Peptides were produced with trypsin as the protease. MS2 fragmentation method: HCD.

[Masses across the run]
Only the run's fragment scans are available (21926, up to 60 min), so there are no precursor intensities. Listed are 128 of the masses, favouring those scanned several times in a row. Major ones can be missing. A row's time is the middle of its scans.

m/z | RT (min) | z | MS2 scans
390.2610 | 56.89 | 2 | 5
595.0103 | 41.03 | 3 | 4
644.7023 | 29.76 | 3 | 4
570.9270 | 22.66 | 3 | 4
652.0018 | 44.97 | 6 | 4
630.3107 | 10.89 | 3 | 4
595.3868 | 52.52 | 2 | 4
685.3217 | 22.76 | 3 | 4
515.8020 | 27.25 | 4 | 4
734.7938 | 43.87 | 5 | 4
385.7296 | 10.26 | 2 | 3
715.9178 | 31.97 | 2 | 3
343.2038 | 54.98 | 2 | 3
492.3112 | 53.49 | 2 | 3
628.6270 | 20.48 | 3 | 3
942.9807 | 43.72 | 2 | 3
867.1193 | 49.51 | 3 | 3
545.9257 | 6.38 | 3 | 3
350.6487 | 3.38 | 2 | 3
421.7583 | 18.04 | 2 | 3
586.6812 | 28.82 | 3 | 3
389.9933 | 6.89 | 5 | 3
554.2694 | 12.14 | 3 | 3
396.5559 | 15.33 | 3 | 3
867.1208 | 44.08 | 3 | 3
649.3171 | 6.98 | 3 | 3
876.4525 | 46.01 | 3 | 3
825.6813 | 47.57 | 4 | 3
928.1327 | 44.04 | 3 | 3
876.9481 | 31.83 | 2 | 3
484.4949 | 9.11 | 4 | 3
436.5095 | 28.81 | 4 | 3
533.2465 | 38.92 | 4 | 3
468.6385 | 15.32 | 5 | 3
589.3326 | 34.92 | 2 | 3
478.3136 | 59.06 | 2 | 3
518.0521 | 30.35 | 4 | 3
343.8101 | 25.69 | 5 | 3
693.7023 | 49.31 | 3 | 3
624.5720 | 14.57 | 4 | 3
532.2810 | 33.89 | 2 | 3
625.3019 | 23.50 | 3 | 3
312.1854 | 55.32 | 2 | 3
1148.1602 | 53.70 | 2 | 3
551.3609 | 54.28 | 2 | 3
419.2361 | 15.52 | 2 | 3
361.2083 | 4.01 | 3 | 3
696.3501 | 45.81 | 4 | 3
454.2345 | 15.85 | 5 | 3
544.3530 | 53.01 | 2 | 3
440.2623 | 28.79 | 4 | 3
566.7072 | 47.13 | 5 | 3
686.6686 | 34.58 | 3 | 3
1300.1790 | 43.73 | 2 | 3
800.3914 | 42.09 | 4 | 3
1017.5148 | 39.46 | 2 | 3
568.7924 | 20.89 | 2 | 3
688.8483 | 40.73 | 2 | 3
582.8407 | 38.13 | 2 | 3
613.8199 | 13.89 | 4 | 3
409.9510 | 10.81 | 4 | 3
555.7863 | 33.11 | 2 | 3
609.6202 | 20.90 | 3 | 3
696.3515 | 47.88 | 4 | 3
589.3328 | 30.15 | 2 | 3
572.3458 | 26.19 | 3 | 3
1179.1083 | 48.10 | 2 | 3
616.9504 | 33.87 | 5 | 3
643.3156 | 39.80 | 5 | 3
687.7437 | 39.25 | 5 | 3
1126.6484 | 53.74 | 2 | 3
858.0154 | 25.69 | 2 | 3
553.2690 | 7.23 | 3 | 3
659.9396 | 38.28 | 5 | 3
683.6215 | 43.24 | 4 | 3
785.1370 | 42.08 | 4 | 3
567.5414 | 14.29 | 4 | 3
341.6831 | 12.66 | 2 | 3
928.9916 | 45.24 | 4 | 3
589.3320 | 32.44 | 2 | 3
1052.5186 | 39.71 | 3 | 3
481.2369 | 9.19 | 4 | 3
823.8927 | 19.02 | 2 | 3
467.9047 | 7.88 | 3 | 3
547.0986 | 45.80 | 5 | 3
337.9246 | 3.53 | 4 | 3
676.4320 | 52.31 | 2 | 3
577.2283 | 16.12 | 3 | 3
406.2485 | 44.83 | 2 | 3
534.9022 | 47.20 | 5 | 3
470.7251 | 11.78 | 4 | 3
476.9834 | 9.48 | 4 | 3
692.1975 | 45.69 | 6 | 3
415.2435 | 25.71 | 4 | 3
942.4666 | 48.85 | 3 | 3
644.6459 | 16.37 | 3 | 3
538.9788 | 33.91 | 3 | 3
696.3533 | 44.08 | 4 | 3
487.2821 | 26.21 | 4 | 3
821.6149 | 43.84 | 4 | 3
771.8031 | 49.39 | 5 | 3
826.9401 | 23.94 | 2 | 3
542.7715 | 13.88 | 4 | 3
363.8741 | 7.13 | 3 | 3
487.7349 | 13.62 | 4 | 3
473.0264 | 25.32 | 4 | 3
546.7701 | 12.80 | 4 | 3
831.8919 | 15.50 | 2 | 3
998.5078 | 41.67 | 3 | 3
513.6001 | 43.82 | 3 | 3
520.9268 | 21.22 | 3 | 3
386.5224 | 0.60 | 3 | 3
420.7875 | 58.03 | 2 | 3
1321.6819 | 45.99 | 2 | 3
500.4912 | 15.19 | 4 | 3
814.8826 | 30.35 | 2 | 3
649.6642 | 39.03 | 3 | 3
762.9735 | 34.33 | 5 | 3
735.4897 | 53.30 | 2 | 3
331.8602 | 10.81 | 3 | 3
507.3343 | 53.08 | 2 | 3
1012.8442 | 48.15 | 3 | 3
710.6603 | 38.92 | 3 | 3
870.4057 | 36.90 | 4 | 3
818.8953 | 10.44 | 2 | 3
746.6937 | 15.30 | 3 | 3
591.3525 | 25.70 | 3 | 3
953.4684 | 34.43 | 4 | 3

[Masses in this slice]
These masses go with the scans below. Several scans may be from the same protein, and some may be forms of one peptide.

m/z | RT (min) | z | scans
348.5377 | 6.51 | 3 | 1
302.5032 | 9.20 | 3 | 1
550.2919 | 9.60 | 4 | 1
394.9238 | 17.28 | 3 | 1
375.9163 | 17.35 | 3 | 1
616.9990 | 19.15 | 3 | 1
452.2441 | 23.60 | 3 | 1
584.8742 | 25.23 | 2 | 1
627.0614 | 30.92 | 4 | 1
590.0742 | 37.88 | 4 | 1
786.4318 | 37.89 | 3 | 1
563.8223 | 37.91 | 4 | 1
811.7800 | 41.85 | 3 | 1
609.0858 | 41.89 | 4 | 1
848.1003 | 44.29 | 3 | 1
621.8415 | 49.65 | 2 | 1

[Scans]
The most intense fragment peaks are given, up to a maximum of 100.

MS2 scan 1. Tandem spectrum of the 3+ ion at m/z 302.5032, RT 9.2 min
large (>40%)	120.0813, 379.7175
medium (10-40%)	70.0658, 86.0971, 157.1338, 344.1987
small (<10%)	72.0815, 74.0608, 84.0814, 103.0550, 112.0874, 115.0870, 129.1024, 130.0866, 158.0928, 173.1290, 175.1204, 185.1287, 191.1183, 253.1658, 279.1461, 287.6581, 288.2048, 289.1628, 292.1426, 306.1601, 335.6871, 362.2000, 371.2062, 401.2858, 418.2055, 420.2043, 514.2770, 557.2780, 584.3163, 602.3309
Best hit: FAIREGGR
Conf.: 0.99
Fragment annotation: 175.12 = y1 +R; 289.16 = y3 +GG; 418.21 = y4 +E; 287.66 = y5^2 +R; 344.20 = y6^2 +I; 379.72 = y7^2 +A; 158.09 = y1-NH3; 557.28 = y5-NH3; 279.15 = y5-NH3^2; 335.69 = y6-NH3^2; 371.21 = y7-NH3^2; 191.12 = a2; 157.13 = int(AI-CO); 185.13 = int(AI); 86.10 = imm(L/I); 112.09 = imm(R-NH3); 120.08 = imm(F)

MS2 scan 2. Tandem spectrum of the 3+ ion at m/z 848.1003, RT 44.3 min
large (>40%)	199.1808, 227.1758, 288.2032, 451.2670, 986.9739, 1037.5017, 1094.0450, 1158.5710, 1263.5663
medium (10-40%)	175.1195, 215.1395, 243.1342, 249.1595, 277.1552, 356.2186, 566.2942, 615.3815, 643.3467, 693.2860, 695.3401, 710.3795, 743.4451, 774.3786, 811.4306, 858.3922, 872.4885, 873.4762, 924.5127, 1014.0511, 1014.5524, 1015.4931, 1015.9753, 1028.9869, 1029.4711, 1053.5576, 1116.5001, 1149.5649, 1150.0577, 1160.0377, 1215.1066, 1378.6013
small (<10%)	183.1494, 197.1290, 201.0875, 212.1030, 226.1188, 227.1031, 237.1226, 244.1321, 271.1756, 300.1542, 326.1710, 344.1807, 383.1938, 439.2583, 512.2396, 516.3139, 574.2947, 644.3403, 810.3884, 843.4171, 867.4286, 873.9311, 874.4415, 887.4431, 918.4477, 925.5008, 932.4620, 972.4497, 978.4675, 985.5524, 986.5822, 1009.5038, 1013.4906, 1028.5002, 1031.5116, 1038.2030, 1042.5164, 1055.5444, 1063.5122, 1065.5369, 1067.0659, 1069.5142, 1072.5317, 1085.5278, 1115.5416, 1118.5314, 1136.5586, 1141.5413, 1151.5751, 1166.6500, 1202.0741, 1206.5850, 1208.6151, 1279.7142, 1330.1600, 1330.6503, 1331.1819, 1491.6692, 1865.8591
Best hit: ILEITPERVIDFSGNYEDYLR
Conf.: 0.99
Fragment annotation: 175.12 = y1 +R; 288.20 = y2 +L; 451.27 = y3 +Y; 566.29 = y4 +D; 695.34 = y5 +E; 858.39 = y6 +Y; 972.45 = y7 +N; 1029.47 = y8 +G; 1116.50 = y9 +S; 1263.57 = y10 +F; 1378.60 = y11 +D; 1491.67 = y12 +I; 873.93 = y14^2 +RV; 986.97 = y16^2 +PE; 1037.50 = y17^2 +T; 1094.05 = y18^2 +I; 1158.57 = y19^2 +E; 1215.11 = y20^2 +L; 227.18 = b2 +IL; 356.22 = b3 +E; 1279.71 = b11; 271.18 = y2-NH3; 978.47 = y16-NH3^2; 1028.50 = y17-H2O^2; 1028.99 = y17-NH3^2; 1085.53 = y18-NH3^2; 1149.56 = y19-H2O^2; 1150.06 = y19-NH3^2; 1206.59 = y20-NH3^2; 199.18 = a2; 197.13 = int(IT-H2O); 215.14 = int(IT); 227.10 = int(PE); 243.13 = int(LE); 249.16 = int(YL-CO); 277.16 = int(YL); 326.17 = int(EIT-H2O); 344.18 = int(EIT)

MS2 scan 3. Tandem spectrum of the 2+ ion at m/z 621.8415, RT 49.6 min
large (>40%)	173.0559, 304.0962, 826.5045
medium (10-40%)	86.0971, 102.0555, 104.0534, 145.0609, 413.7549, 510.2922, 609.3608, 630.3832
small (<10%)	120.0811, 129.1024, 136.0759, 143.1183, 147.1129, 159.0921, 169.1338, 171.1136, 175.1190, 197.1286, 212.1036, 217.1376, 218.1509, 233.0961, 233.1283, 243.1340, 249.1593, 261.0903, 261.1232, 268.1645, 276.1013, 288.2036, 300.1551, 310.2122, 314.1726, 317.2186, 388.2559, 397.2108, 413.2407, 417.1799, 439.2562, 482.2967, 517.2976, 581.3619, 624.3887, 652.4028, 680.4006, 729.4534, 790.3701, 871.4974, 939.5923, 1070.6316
Best hit: [+43.0058]-EMLPVLEAVAK
Conf.: 0.90
Fragment annotation: 147.11 = y1 +K; 218.15 = y2 +A; 317.22 = y3 +V; 388.26 = y4 +A; 517.30 = y5 +E; 630.38 = y6 +L; 729.45 = y7 +V; 826.50 = y8 +P; 413.75 = y8^2; 939.59 = y9 +L; 1070.63 = y10 +M; 173.06 = b1 +[+43.0058]-E; 304.10 = b2 +M; 417.18 = b3 +L; 129.10 = y1-H2O; 145.06 = a1; 276.10 = a2; 143.12 = int(AV-CO); 169.13 = int(PV-CO); 171.11 = int(AV); 197.13 = int(PV); 243.13 = int(LE); 300.16 = int(EAV); 310.21 = int(LPV); 314.17 = int(LEA); 413.24 = int(VLEA); 439.26 = int(PVLE); 510.29 = int(PVLEA); 609.36 = int(PVLEAV); 86.10 = imm(L/I); 102.06 = imm(E); 104.05 = imm(M)

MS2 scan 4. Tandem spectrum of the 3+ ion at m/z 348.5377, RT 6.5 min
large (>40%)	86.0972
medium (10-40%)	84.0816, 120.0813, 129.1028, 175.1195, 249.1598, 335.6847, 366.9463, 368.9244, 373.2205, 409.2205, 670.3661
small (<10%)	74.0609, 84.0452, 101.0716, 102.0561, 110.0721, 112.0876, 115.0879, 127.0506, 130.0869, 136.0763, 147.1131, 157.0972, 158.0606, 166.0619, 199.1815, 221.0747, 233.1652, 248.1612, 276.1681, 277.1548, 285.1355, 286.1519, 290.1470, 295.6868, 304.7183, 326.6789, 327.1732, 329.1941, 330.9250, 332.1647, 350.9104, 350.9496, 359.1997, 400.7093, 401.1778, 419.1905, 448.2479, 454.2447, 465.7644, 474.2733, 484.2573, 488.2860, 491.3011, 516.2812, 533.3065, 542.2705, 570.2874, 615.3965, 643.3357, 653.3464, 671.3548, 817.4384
Best hit: ILFHRETK
Conf.: 0.99
Fragment annotation: 147.11 = y1 +K; 74.06 = y1^2; 248.16 = y2 +T; 533.31 = y4 +RE; 670.37 = y5 +H; 335.68 = y5^2; 817.44 = y6 +F; 409.22 = y6^2; 465.76 = y7^2 +L; 129.10 = y1-H2O; 130.09 = y1-NH3; 516.28 = y4-NH3; 653.35 = y5-NH3; 326.68 = y5-H2O^2; 327.17 = y5-NH3^2; 400.71 = y6-NH3^2; 199.18 = a2; 285.14 = int(FH); 286.15 = int(RE); 84.05 = imm(E-H2O); 84.08 = imm(K-NH3); 86.10 = imm(L/I); 102.06 = imm(E); 110.07 = imm(H); 112.09 = imm(R-NH3); 120.08 = imm(F)

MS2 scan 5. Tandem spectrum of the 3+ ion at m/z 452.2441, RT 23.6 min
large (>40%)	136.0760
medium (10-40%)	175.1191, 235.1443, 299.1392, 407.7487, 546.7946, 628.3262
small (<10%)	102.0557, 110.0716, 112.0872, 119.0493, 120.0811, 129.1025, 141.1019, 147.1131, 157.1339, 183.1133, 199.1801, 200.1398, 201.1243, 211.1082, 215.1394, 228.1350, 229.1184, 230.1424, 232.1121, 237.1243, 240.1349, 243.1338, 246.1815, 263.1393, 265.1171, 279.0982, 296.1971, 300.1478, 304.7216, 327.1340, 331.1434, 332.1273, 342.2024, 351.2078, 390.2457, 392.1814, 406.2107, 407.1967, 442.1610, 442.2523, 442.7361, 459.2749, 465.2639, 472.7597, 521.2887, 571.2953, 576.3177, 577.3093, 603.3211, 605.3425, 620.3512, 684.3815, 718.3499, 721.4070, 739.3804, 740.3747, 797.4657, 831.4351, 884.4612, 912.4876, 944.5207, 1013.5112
Best hit: VYYDLLEQRR
Conf.: 0.99
Fragment annotation: 175.12 = y1 +R; 459.27 = y3 +QR; 230.14 = y3^2; 351.21 = y5^2 +LE; 407.75 = y6^2 +L; 465.26 = y7^2 +D; 546.79 = y8^2 +Y; 628.33 = y9^2 +Y; 263.14 = b2 +VY; 442.25 = y3-NH3; 571.30 = y4-NH3; 684.38 = y5-NH3; 342.20 = y5-H2O^2; 797.47 = y6-NH3; 912.49 = y7-NH3; 235.14 = a2; 201.12 = int(DL-CO); 215.14 = int(LE-CO); 229.12 = int(DL); 243.13 = int(LE); 279.10 = int(YD); 299.14 = int(YY-CO); 327.13 = int(YY); 392.18 = int(YDL); 442.16 = int(YYD); 102.06 = imm(E); 112.09 = imm(R-NH3); 136.08 = imm(Y)

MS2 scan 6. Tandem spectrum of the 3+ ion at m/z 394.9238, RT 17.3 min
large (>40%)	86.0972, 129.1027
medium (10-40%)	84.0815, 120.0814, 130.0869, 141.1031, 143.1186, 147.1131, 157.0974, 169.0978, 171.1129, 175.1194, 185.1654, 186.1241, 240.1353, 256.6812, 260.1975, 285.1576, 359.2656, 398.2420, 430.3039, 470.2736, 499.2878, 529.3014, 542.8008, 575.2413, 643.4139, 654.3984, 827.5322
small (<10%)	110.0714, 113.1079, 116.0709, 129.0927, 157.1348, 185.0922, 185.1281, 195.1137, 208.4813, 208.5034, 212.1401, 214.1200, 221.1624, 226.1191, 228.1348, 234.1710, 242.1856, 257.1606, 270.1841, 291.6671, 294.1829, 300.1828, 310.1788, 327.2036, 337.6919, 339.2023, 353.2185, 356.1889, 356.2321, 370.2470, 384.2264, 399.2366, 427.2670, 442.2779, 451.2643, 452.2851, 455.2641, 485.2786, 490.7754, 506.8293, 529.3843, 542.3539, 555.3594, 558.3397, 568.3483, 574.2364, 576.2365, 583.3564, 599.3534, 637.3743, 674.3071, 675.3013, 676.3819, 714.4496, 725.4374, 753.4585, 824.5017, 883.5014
Best hit: VAK[+57.0215]LAGGVAVIK
Conf.: 0.50
Competing matches: [+57.0215]-VAKLAGGVAVIK - 0.40
Same sequence; the site is what is uncertain.
Fragment annotation under the best match: 147.11 = y1 +K; 260.20 = y2 +I; 359.27 = y3 +V; 430.30 = y4 +A; 643.41 = y7 +GGV; 714.45 = y8 +A; 827.53 = y9 +L; 506.83 = y10^2 +K[+57.0215]; 542.35 = y11^2 +A; 171.11 = b2 +VA; 356.23 = b3 +K[+57.0215]; 654.40 = b7; 753.46 = b8 +V; 824.50 = b9 +A; 129.10 = y1-H2O; 130.09 = y1-NH3; 242.19 = y2-H2O; 339.20 = b3-NH3; 452.29 = b4-NH3; 637.37 = b7-NH3; 143.12 = a2; 214.12 = int(GGV); 228.13 = int(GVA); 270.18 = int(VAV); 285.16 = int(AGGV); 327.20 = int(GVAV); 370.25 = int(AK[+57.0215]L); 427.27 = int(K[+57.0215]LAG); 84.08 = imm(K-NH3); 86.10 = imm(L/I)

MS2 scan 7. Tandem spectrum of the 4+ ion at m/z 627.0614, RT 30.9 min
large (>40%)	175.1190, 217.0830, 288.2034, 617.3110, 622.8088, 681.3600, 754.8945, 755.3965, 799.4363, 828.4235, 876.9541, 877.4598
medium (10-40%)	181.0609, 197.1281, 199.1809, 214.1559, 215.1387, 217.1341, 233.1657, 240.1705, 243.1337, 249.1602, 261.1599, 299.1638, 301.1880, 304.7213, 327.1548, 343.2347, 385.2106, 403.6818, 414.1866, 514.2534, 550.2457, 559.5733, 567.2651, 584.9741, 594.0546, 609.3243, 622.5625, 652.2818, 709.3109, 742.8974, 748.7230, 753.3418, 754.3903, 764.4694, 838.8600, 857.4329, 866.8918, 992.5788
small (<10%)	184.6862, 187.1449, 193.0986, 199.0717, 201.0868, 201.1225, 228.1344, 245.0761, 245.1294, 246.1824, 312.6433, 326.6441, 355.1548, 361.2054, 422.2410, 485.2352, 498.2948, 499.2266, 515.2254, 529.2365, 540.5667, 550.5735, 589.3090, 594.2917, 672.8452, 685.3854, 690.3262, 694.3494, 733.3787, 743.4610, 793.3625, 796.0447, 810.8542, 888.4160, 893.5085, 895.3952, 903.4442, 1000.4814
Best hit: DEGGRHTPFFKGYRPQFYFR
Conf.: 0.99
Fragment annotation: 175.12 = y1 +R; 243.13 = y3^2 +YF; 857.43 = y6 +PQF; 617.31 = y9^2 +GYR; 681.36 = y10^2 +K; 754.89 = y11^2 +F; 828.42 = y12^2 +F; 876.95 = y13^2 +P; 584.97 = y13^3; 754.39 = y18^3; 245.08 = b2 +DE; 515.23 = b5 +GGR; 652.28 = b6 +H; 326.64 = b6^2; 499.23 = b9^2 +TPF; 672.85 = y10-NH3^2; 217.08 = a2; 622.56 = precursor-H2O^4; 622.81 = precursor-NH3^4; 755.40 = y11^2+i; 877.46 = y13^2+i

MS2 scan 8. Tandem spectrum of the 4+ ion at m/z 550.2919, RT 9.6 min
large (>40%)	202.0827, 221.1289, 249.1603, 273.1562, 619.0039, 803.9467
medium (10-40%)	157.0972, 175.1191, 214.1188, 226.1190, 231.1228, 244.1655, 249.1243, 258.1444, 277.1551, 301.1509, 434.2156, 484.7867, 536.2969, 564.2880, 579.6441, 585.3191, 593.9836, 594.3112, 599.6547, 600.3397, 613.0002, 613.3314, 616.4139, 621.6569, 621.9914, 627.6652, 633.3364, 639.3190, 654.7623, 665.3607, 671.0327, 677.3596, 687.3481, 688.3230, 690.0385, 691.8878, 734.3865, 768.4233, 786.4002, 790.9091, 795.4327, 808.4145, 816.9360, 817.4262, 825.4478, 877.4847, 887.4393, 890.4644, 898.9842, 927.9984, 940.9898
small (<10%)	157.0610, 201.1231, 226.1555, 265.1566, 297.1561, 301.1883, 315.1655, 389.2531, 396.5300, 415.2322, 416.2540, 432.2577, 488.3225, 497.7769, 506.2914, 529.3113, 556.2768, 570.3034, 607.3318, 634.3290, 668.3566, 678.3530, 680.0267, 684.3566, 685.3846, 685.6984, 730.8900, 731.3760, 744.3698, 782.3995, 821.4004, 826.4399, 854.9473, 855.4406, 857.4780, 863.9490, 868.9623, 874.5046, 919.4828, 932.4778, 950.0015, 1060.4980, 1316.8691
Best hit: not identified

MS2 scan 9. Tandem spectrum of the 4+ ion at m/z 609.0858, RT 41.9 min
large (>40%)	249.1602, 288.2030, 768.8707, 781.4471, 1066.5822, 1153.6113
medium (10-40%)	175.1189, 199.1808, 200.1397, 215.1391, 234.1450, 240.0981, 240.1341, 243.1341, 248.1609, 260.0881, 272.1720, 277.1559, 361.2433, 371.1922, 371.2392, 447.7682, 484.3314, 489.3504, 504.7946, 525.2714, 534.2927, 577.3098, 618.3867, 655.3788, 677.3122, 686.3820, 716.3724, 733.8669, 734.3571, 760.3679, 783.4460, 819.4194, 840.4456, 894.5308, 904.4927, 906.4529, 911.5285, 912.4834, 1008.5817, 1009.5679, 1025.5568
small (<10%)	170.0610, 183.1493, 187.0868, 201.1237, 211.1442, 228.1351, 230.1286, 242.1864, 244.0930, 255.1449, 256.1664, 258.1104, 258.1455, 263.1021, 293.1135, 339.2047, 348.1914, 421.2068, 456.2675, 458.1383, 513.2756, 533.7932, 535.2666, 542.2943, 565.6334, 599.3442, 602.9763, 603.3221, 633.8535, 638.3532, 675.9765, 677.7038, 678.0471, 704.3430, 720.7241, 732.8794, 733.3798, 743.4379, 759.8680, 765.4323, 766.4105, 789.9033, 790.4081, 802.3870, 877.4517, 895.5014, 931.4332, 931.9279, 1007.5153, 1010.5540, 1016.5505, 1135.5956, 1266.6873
Best hit: AALEQLKGLENLSGDLYEKITK
Conf.: 0.99
Fragment annotation: 248.16 = y2 +TK; 361.24 = y3 +I; 618.39 = y5 +EK; 781.45 = y6 +Y; 894.53 = y7 +L; 447.77 = y7^2; 1009.57 = y8 +D; 1066.58 = y9 +G; 533.79 = y9^2; 1153.61 = y10 +S; 577.31 = y10^2; 1266.69 = y11 +L; 633.85 = y11^2; 840.45 = y15^2; 904.49 = y16^2 +K; 256.17 = b3 +AAL; 513.28 = b5 +EQ; 525.27 = y9-NH3^2; 1135.60 = y10-H2O; 895.50 = y16-H2O^2; 1016.55 = y18-NH3^2; 240.13 = int(LSG-H2O); 258.15 = int(LSG); 260.09 = int(SGD); 371.19 = int(LEQ); 421.21 = int(YEK); 534.29 = int(LYEK)

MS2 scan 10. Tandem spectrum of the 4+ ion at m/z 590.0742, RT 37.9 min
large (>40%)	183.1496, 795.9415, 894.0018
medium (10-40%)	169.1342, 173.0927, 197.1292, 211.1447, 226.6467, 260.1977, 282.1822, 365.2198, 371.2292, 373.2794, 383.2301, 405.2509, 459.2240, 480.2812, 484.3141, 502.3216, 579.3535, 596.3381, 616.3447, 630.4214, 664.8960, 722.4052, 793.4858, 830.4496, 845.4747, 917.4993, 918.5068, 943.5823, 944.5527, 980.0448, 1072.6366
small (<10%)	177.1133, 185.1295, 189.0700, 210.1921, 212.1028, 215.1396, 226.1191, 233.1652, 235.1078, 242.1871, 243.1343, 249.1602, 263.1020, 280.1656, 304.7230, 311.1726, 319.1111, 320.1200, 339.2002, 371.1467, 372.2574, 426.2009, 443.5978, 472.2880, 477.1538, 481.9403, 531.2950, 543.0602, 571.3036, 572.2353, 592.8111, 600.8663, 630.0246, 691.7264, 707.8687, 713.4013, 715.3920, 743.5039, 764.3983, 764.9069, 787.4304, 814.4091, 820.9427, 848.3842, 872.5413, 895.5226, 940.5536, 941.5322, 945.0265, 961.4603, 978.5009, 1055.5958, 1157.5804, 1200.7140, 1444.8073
Best hit: GMPIATPVFDGAKEAEIKELLK
Conf.: 0.99
Fragment annotation: 260.20 = y2 +LK; 373.28 = y3 +L; 502.32 = y4 +E; 630.42 = y5 +K; 743.50 = y6 +I; 372.26 = y6^2; 872.54 = y7 +E; 943.58 = y8 +A; 472.29 = y8^2; 1072.64 = y9 +E; 1200.71 = y10 +K; 600.87 = y10^2; 664.90 = y12^2 +GA; 443.60 = y12^3; 722.41 = y13^2 +D; 481.94 = y13^3; 795.94 = y14^2 +F; 845.47 = y15^2 +V; 894.00 = y16^2 +P; 596.34 = y16^3; 630.02 = y17^3 +T; 980.04 = y18^2 +A; 543.06 = y20^4 +PI; 189.07 = b2 +GM; 1157.58 = b12; 707.87 = b14^2 +KE; 242.19 = y2-H2O; 484.31 = y4-H2O; 1055.60 = y9-NH3; 713.40 = y13-H2O^2; 787.43 = y14-NH3^2; 169.13 = int(PV-CO); 173.09 = int(AT); 183.15 = int(PI-CO); 185.13 = int(IA); 197.13 = int(PV); 211.14 = int(PI); 215.14 = int(EI-CO); 235.11 = int(FD-CO); 243.13 = int(EI); 263.10 = int(FD); 282.18 = int(PIA); 371.23 = int(EIK); 383.23 = int(PIAT); 459.22 = int(PVFD); 480.28 = int(PIATP); 579.35 = int(PIATPV)

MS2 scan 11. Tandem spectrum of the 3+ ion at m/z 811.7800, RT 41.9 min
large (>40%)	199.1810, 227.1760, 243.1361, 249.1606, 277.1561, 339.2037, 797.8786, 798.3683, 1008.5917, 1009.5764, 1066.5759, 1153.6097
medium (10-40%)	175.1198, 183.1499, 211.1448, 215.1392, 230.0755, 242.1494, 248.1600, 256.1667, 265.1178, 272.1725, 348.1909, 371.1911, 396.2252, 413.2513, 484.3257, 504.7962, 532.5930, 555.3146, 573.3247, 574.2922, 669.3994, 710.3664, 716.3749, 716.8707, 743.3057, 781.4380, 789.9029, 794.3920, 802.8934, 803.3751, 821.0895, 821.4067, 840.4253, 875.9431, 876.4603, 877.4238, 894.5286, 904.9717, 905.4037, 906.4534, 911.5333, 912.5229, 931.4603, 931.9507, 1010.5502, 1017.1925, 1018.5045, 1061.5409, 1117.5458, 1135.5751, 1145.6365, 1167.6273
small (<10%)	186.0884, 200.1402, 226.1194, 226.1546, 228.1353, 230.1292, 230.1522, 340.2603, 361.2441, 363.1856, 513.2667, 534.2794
Same neutral mass as scan 9, in a different charge state and at about the same time. Recurring here: that scan's b3, b5, y2, y3, y6, y7, y9 and y10.
Best hit: AALEQLKGLENLSGDLYEKITK
Conf.: 0.90
Fragment annotation: 248.16 = y2 +TK; 361.24 = y3 +I; 781.44 = y6 +YEK; 894.53 = y7 +L; 1066.58 = y9 +GD; 1153.61 = y10 +S; 256.17 = b3 +AAL; 513.27 = b5 +EQ; 1167.63 = b11; 230.15 = y2-H2O; 371.19 = int(LEQ)

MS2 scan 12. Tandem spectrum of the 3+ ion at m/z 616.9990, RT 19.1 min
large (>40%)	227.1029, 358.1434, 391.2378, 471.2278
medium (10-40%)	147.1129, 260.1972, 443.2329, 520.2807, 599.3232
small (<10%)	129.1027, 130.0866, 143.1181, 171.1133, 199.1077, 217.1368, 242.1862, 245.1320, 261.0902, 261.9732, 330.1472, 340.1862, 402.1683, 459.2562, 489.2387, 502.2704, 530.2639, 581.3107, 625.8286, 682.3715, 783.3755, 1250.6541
Best hit: VAESVIPEIKHQDEVR
Conf.: 0.90
Fragment annotation: 783.38 = y6; 1250.65 = y10; 625.83 = y10^2; 682.37 = y11^2 +I; 171.11 = b2 +VA; 143.12 = a2

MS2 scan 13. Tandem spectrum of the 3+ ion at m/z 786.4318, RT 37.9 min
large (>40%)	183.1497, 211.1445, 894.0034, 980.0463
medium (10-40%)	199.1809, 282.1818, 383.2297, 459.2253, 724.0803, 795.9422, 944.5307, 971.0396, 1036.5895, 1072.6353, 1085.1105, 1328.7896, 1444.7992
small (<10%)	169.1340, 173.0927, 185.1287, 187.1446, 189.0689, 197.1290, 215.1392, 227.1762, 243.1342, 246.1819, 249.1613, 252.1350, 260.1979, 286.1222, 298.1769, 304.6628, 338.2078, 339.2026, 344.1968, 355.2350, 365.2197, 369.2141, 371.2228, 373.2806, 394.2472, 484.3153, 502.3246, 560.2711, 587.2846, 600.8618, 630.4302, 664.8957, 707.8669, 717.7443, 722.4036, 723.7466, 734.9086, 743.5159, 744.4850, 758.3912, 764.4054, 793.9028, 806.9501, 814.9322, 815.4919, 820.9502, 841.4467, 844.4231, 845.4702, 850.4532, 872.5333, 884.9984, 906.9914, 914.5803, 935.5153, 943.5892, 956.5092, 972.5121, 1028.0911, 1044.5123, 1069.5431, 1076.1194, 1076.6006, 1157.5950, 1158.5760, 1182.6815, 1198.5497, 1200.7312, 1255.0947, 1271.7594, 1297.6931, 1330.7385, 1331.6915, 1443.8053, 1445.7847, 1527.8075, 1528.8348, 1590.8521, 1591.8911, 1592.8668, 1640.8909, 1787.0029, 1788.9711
Same neutral mass as scan 10, in a different charge state and at about the same time. Recurring here: that scan's y10, y10^2, y12^2, y13^2, y14^2, y15^2, y16^2 and y18^2.
Best hit: GMPIATPVFDGAKEAEIKELLK
Conf.: 0.99
Fragment annotation: 260.20 = y2 +LK; 373.28 = y3 +L; 187.14 = y3^2; 502.32 = y4 +E; 630.43 = y5 +K; 743.52 = y6 +I; 872.53 = y7 +E; 943.59 = y8 +A; 1072.64 = y9 +E; 1200.73 = y10 +K; 600.86 = y10^2; 1271.76 = y11 +A; 1328.79 = y12 +G; 664.90 = y12^2; 1443.81 = y13 +D; 722.40 = y13^2; 1590.85 = y14 +F; 795.94 = y14^2; 845.47 = y15^2 +V; 1787.00 = y16 +P; 894.00 = y16^2; 944.53 = y17^2 +T; 980.05 = y18^2 +A; 1036.59 = y19^2 +I; 1085.11 = y20^2 +P; 723.75 = y20^3; 189.07 = b2 +GM; 286.12 = b3 +P; 707.87 = b14^2; 484.32 = y4-H2O; 885.00 = y16-H2O^2; 935.52 = y17-H2O^2; 971.04 = y18-H2O^2; 1028.09 = y19-NH3^2; 1076.12 = y20-H2O^2; 1076.60 = y20-NH3^2; 169.13 = int(PV-CO); 173.09 = int(AT); 183.15 = int(PI-CO); 185.13 = int(IA); 197.13 = int(PV); 199.18 = int(LL-CO); 211.14 = int(PI); 215.14 = int(EI-CO); 227.18 = int(LL); 243.13 = int(EI); 282.18 = int(PIA); 298.18 = int(TPV); 344.20 = int(PVF); 369.21 = int(ATPV); 383.23 = int(PIAT); 459.23 = int(PVFD); 587.28 = int(PVFDGA); 724.08 = y20^3+i; 1444.80 = y13+i

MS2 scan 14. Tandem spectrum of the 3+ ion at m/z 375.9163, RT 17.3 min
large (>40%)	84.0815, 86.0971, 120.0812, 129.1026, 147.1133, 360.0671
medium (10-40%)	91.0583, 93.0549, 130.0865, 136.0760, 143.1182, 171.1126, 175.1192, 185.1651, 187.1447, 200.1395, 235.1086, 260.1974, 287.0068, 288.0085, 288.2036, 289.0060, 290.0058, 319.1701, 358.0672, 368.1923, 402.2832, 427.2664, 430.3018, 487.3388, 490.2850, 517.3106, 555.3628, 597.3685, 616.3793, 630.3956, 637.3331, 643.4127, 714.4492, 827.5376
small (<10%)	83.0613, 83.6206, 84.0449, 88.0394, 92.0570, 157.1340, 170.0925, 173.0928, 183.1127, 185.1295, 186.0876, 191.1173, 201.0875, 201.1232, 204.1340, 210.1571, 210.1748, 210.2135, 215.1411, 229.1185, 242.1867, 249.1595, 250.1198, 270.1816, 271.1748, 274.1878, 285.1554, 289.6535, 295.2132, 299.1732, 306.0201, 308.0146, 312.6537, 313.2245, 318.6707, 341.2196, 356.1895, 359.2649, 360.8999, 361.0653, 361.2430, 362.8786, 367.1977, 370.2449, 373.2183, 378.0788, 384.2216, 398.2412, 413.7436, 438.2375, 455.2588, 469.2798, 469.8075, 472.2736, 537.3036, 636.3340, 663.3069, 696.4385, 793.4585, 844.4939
Best hit: VAKLAGGVAVIK
Conf.: 0.99
Fragment annotation: 147.11 = y1 +K; 260.20 = y2 +I; 359.26 = y3 +V; 430.30 = y4 +A; 643.41 = y7 +GGV; 714.45 = y8 +A; 827.54 = y9 +L; 171.11 = b2 +VA; 597.37 = b7; 696.44 = b8 +V; 129.10 = y1-H2O; 130.09 = y1-NH3; 242.19 = y2-H2O; 469.81 = y10-NH3^2; 143.12 = a2; 370.24 = precursor-NH3^3; 186.09 = int(AGG); 270.18 = int(VAV); 285.16 = int(AGGV); 299.17 = int(LAGG); 313.22 = int(AKL); 84.08 = imm(K-NH3); 86.10 = imm(L/I)

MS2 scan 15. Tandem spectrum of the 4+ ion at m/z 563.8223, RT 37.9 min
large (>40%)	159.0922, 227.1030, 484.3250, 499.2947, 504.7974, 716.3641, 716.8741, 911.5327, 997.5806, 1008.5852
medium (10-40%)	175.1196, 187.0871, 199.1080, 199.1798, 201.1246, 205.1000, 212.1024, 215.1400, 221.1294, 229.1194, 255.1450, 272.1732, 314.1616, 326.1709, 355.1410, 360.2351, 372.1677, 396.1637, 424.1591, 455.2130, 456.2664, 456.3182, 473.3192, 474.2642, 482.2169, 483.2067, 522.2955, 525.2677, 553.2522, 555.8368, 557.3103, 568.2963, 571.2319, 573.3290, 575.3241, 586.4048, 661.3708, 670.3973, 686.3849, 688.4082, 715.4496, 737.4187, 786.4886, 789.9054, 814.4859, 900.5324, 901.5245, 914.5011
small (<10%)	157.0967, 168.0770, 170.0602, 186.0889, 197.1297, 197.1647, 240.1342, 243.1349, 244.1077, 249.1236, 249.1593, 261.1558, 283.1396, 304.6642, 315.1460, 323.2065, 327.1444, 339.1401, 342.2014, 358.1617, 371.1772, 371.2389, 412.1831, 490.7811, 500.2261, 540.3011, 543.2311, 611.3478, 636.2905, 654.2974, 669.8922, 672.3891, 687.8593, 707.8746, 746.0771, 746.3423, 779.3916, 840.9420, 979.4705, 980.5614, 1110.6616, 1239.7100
Best hit: TMKLTIPEVELPNAELLGKR
Conf.: 0.99
Fragment annotation: 175.12 = y1 +R; 360.24 = y3 +GK; 473.32 = y4 +L; 586.40 = y5 +L; 715.45 = y6 +E; 786.49 = y7 +A; 900.53 = y8 +N; 997.58 = y9 +P; 499.29 = y9^2; 1110.66 = y10 +L; 555.84 = y10^2; 1239.71 = y11 +E; 669.89 = y12^2 +V; 522.30 = y14^3 +PE; 575.32 = b5; 688.41 = b6 +I; 914.50 = b8 +PE; 980.56 = y9-NH3; 490.78 = y9-NH3^2; 611.35 = y11-H2O^2; 456.27 = b4-H2O; 557.31 = b5-H2O; 670.40 = b6-H2O; 205.10 = a2; 283.14 = int(PNA); 326.17 = int(PEV); 342.20 = int(VEL); 358.16 = int(EVE); 412.18 = int(PNAE); 455.21 = int(PEVE); 456.32 = int(KLTI); 525.27 = int(PNAEL); 568.30 = int(PEVEL)

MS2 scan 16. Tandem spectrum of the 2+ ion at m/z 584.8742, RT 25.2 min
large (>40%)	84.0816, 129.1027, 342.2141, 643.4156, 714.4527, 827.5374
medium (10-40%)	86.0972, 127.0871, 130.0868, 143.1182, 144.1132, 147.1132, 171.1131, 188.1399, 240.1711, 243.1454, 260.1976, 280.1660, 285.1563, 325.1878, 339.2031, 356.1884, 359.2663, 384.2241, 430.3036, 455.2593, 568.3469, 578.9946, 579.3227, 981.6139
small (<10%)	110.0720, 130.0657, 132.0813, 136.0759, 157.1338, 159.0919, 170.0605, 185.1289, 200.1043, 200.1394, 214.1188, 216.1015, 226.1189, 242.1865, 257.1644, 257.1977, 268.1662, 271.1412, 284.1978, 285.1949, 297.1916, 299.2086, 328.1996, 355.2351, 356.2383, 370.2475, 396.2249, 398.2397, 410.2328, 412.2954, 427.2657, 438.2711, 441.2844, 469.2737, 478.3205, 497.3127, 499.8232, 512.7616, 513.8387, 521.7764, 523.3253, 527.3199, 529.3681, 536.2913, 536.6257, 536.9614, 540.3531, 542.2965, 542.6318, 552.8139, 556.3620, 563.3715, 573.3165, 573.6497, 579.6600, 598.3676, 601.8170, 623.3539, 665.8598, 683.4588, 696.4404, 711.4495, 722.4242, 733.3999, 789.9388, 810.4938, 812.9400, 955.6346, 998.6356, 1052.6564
Relative to scan 14, this peptide measures about 43.01 Da heavier. Recurring here: scan 14's b2, y1, y2, y3, y4, y7, y8 and y9.
Best hit: VAK[+43.0058]LAGGVAVIK
Conf.: 0.75
Competing matches: [+43.0058]-VAKLAGGVAVIK - 0.15
Same sequence; the site is what is uncertain.
Fragment annotation under the best match: 147.11 = y1 +K; 260.20 = y2 +I; 359.27 = y3 +V; 430.30 = y4 +A; 529.37 = y5 +V; 643.42 = y7 +GG; 714.45 = y8 +A; 827.54 = y9 +L; 998.64 = y10 +K[+43.0058]; 499.82 = y10^2; 171.11 = b2 +VA; 342.21 = b3 +K[+43.0058]; 129.10 = y1-H2O; 130.09 = y1-NH3; 242.19 = y2-H2O; 412.30 = y4-H2O; 981.61 = y10-NH3; 1052.66 = y11-NH3; 325.19 = b3-NH3; 438.27 = b4-NH3; 623.35 = b7-NH3; 722.42 = b8-NH3; 143.12 = a2; 157.13 = int(LA-CO); 185.13 = int(LA); 214.12 = int(GGV); 243.15 = int(AK[+43.0058]); 257.20 = int(K[+43.0058]L-CO); 284.20 = int(AVI); 285.16 = int(AGGV); 285.19 = int(K[+43.0058]L); 427.27 = int(AK[+43.0058]LA); 84.08 = imm(K-NH3); 86.10 = imm(L/I)

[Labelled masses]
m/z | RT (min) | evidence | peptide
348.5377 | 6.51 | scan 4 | ILFHRETK
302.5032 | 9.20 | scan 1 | FAIREGGR
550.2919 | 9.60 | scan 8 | no label
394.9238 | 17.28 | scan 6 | VAK[+57.0215]LAGGVAVIK (site uncertain)
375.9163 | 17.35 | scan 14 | VAKLAGGVAVIK
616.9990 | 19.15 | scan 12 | VAESVIPEIKHQDEVR
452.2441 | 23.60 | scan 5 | VYYDLLEQRR
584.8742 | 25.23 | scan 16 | VAK[+43.0058]LAGGVAVIK (site uncertain)
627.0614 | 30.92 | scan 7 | DEGGRHTPFFKGYRPQFYFR
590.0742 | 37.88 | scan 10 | GMPIATPVFDGAKEAEIKELLK
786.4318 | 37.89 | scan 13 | GMPIATPVFDGAKEAEIKELLK
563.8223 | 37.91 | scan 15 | TMKLTIPEVELPNAELLGKR
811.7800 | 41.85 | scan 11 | AALEQLKGLENLSGDLYEKITK
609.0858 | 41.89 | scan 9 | AALEQLKGLENLSGDLYEKITK
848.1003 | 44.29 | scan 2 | ILEITPERVIDFSGNYEDYLR
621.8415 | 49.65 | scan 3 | [+43.0058]-EMLPVLEAVAK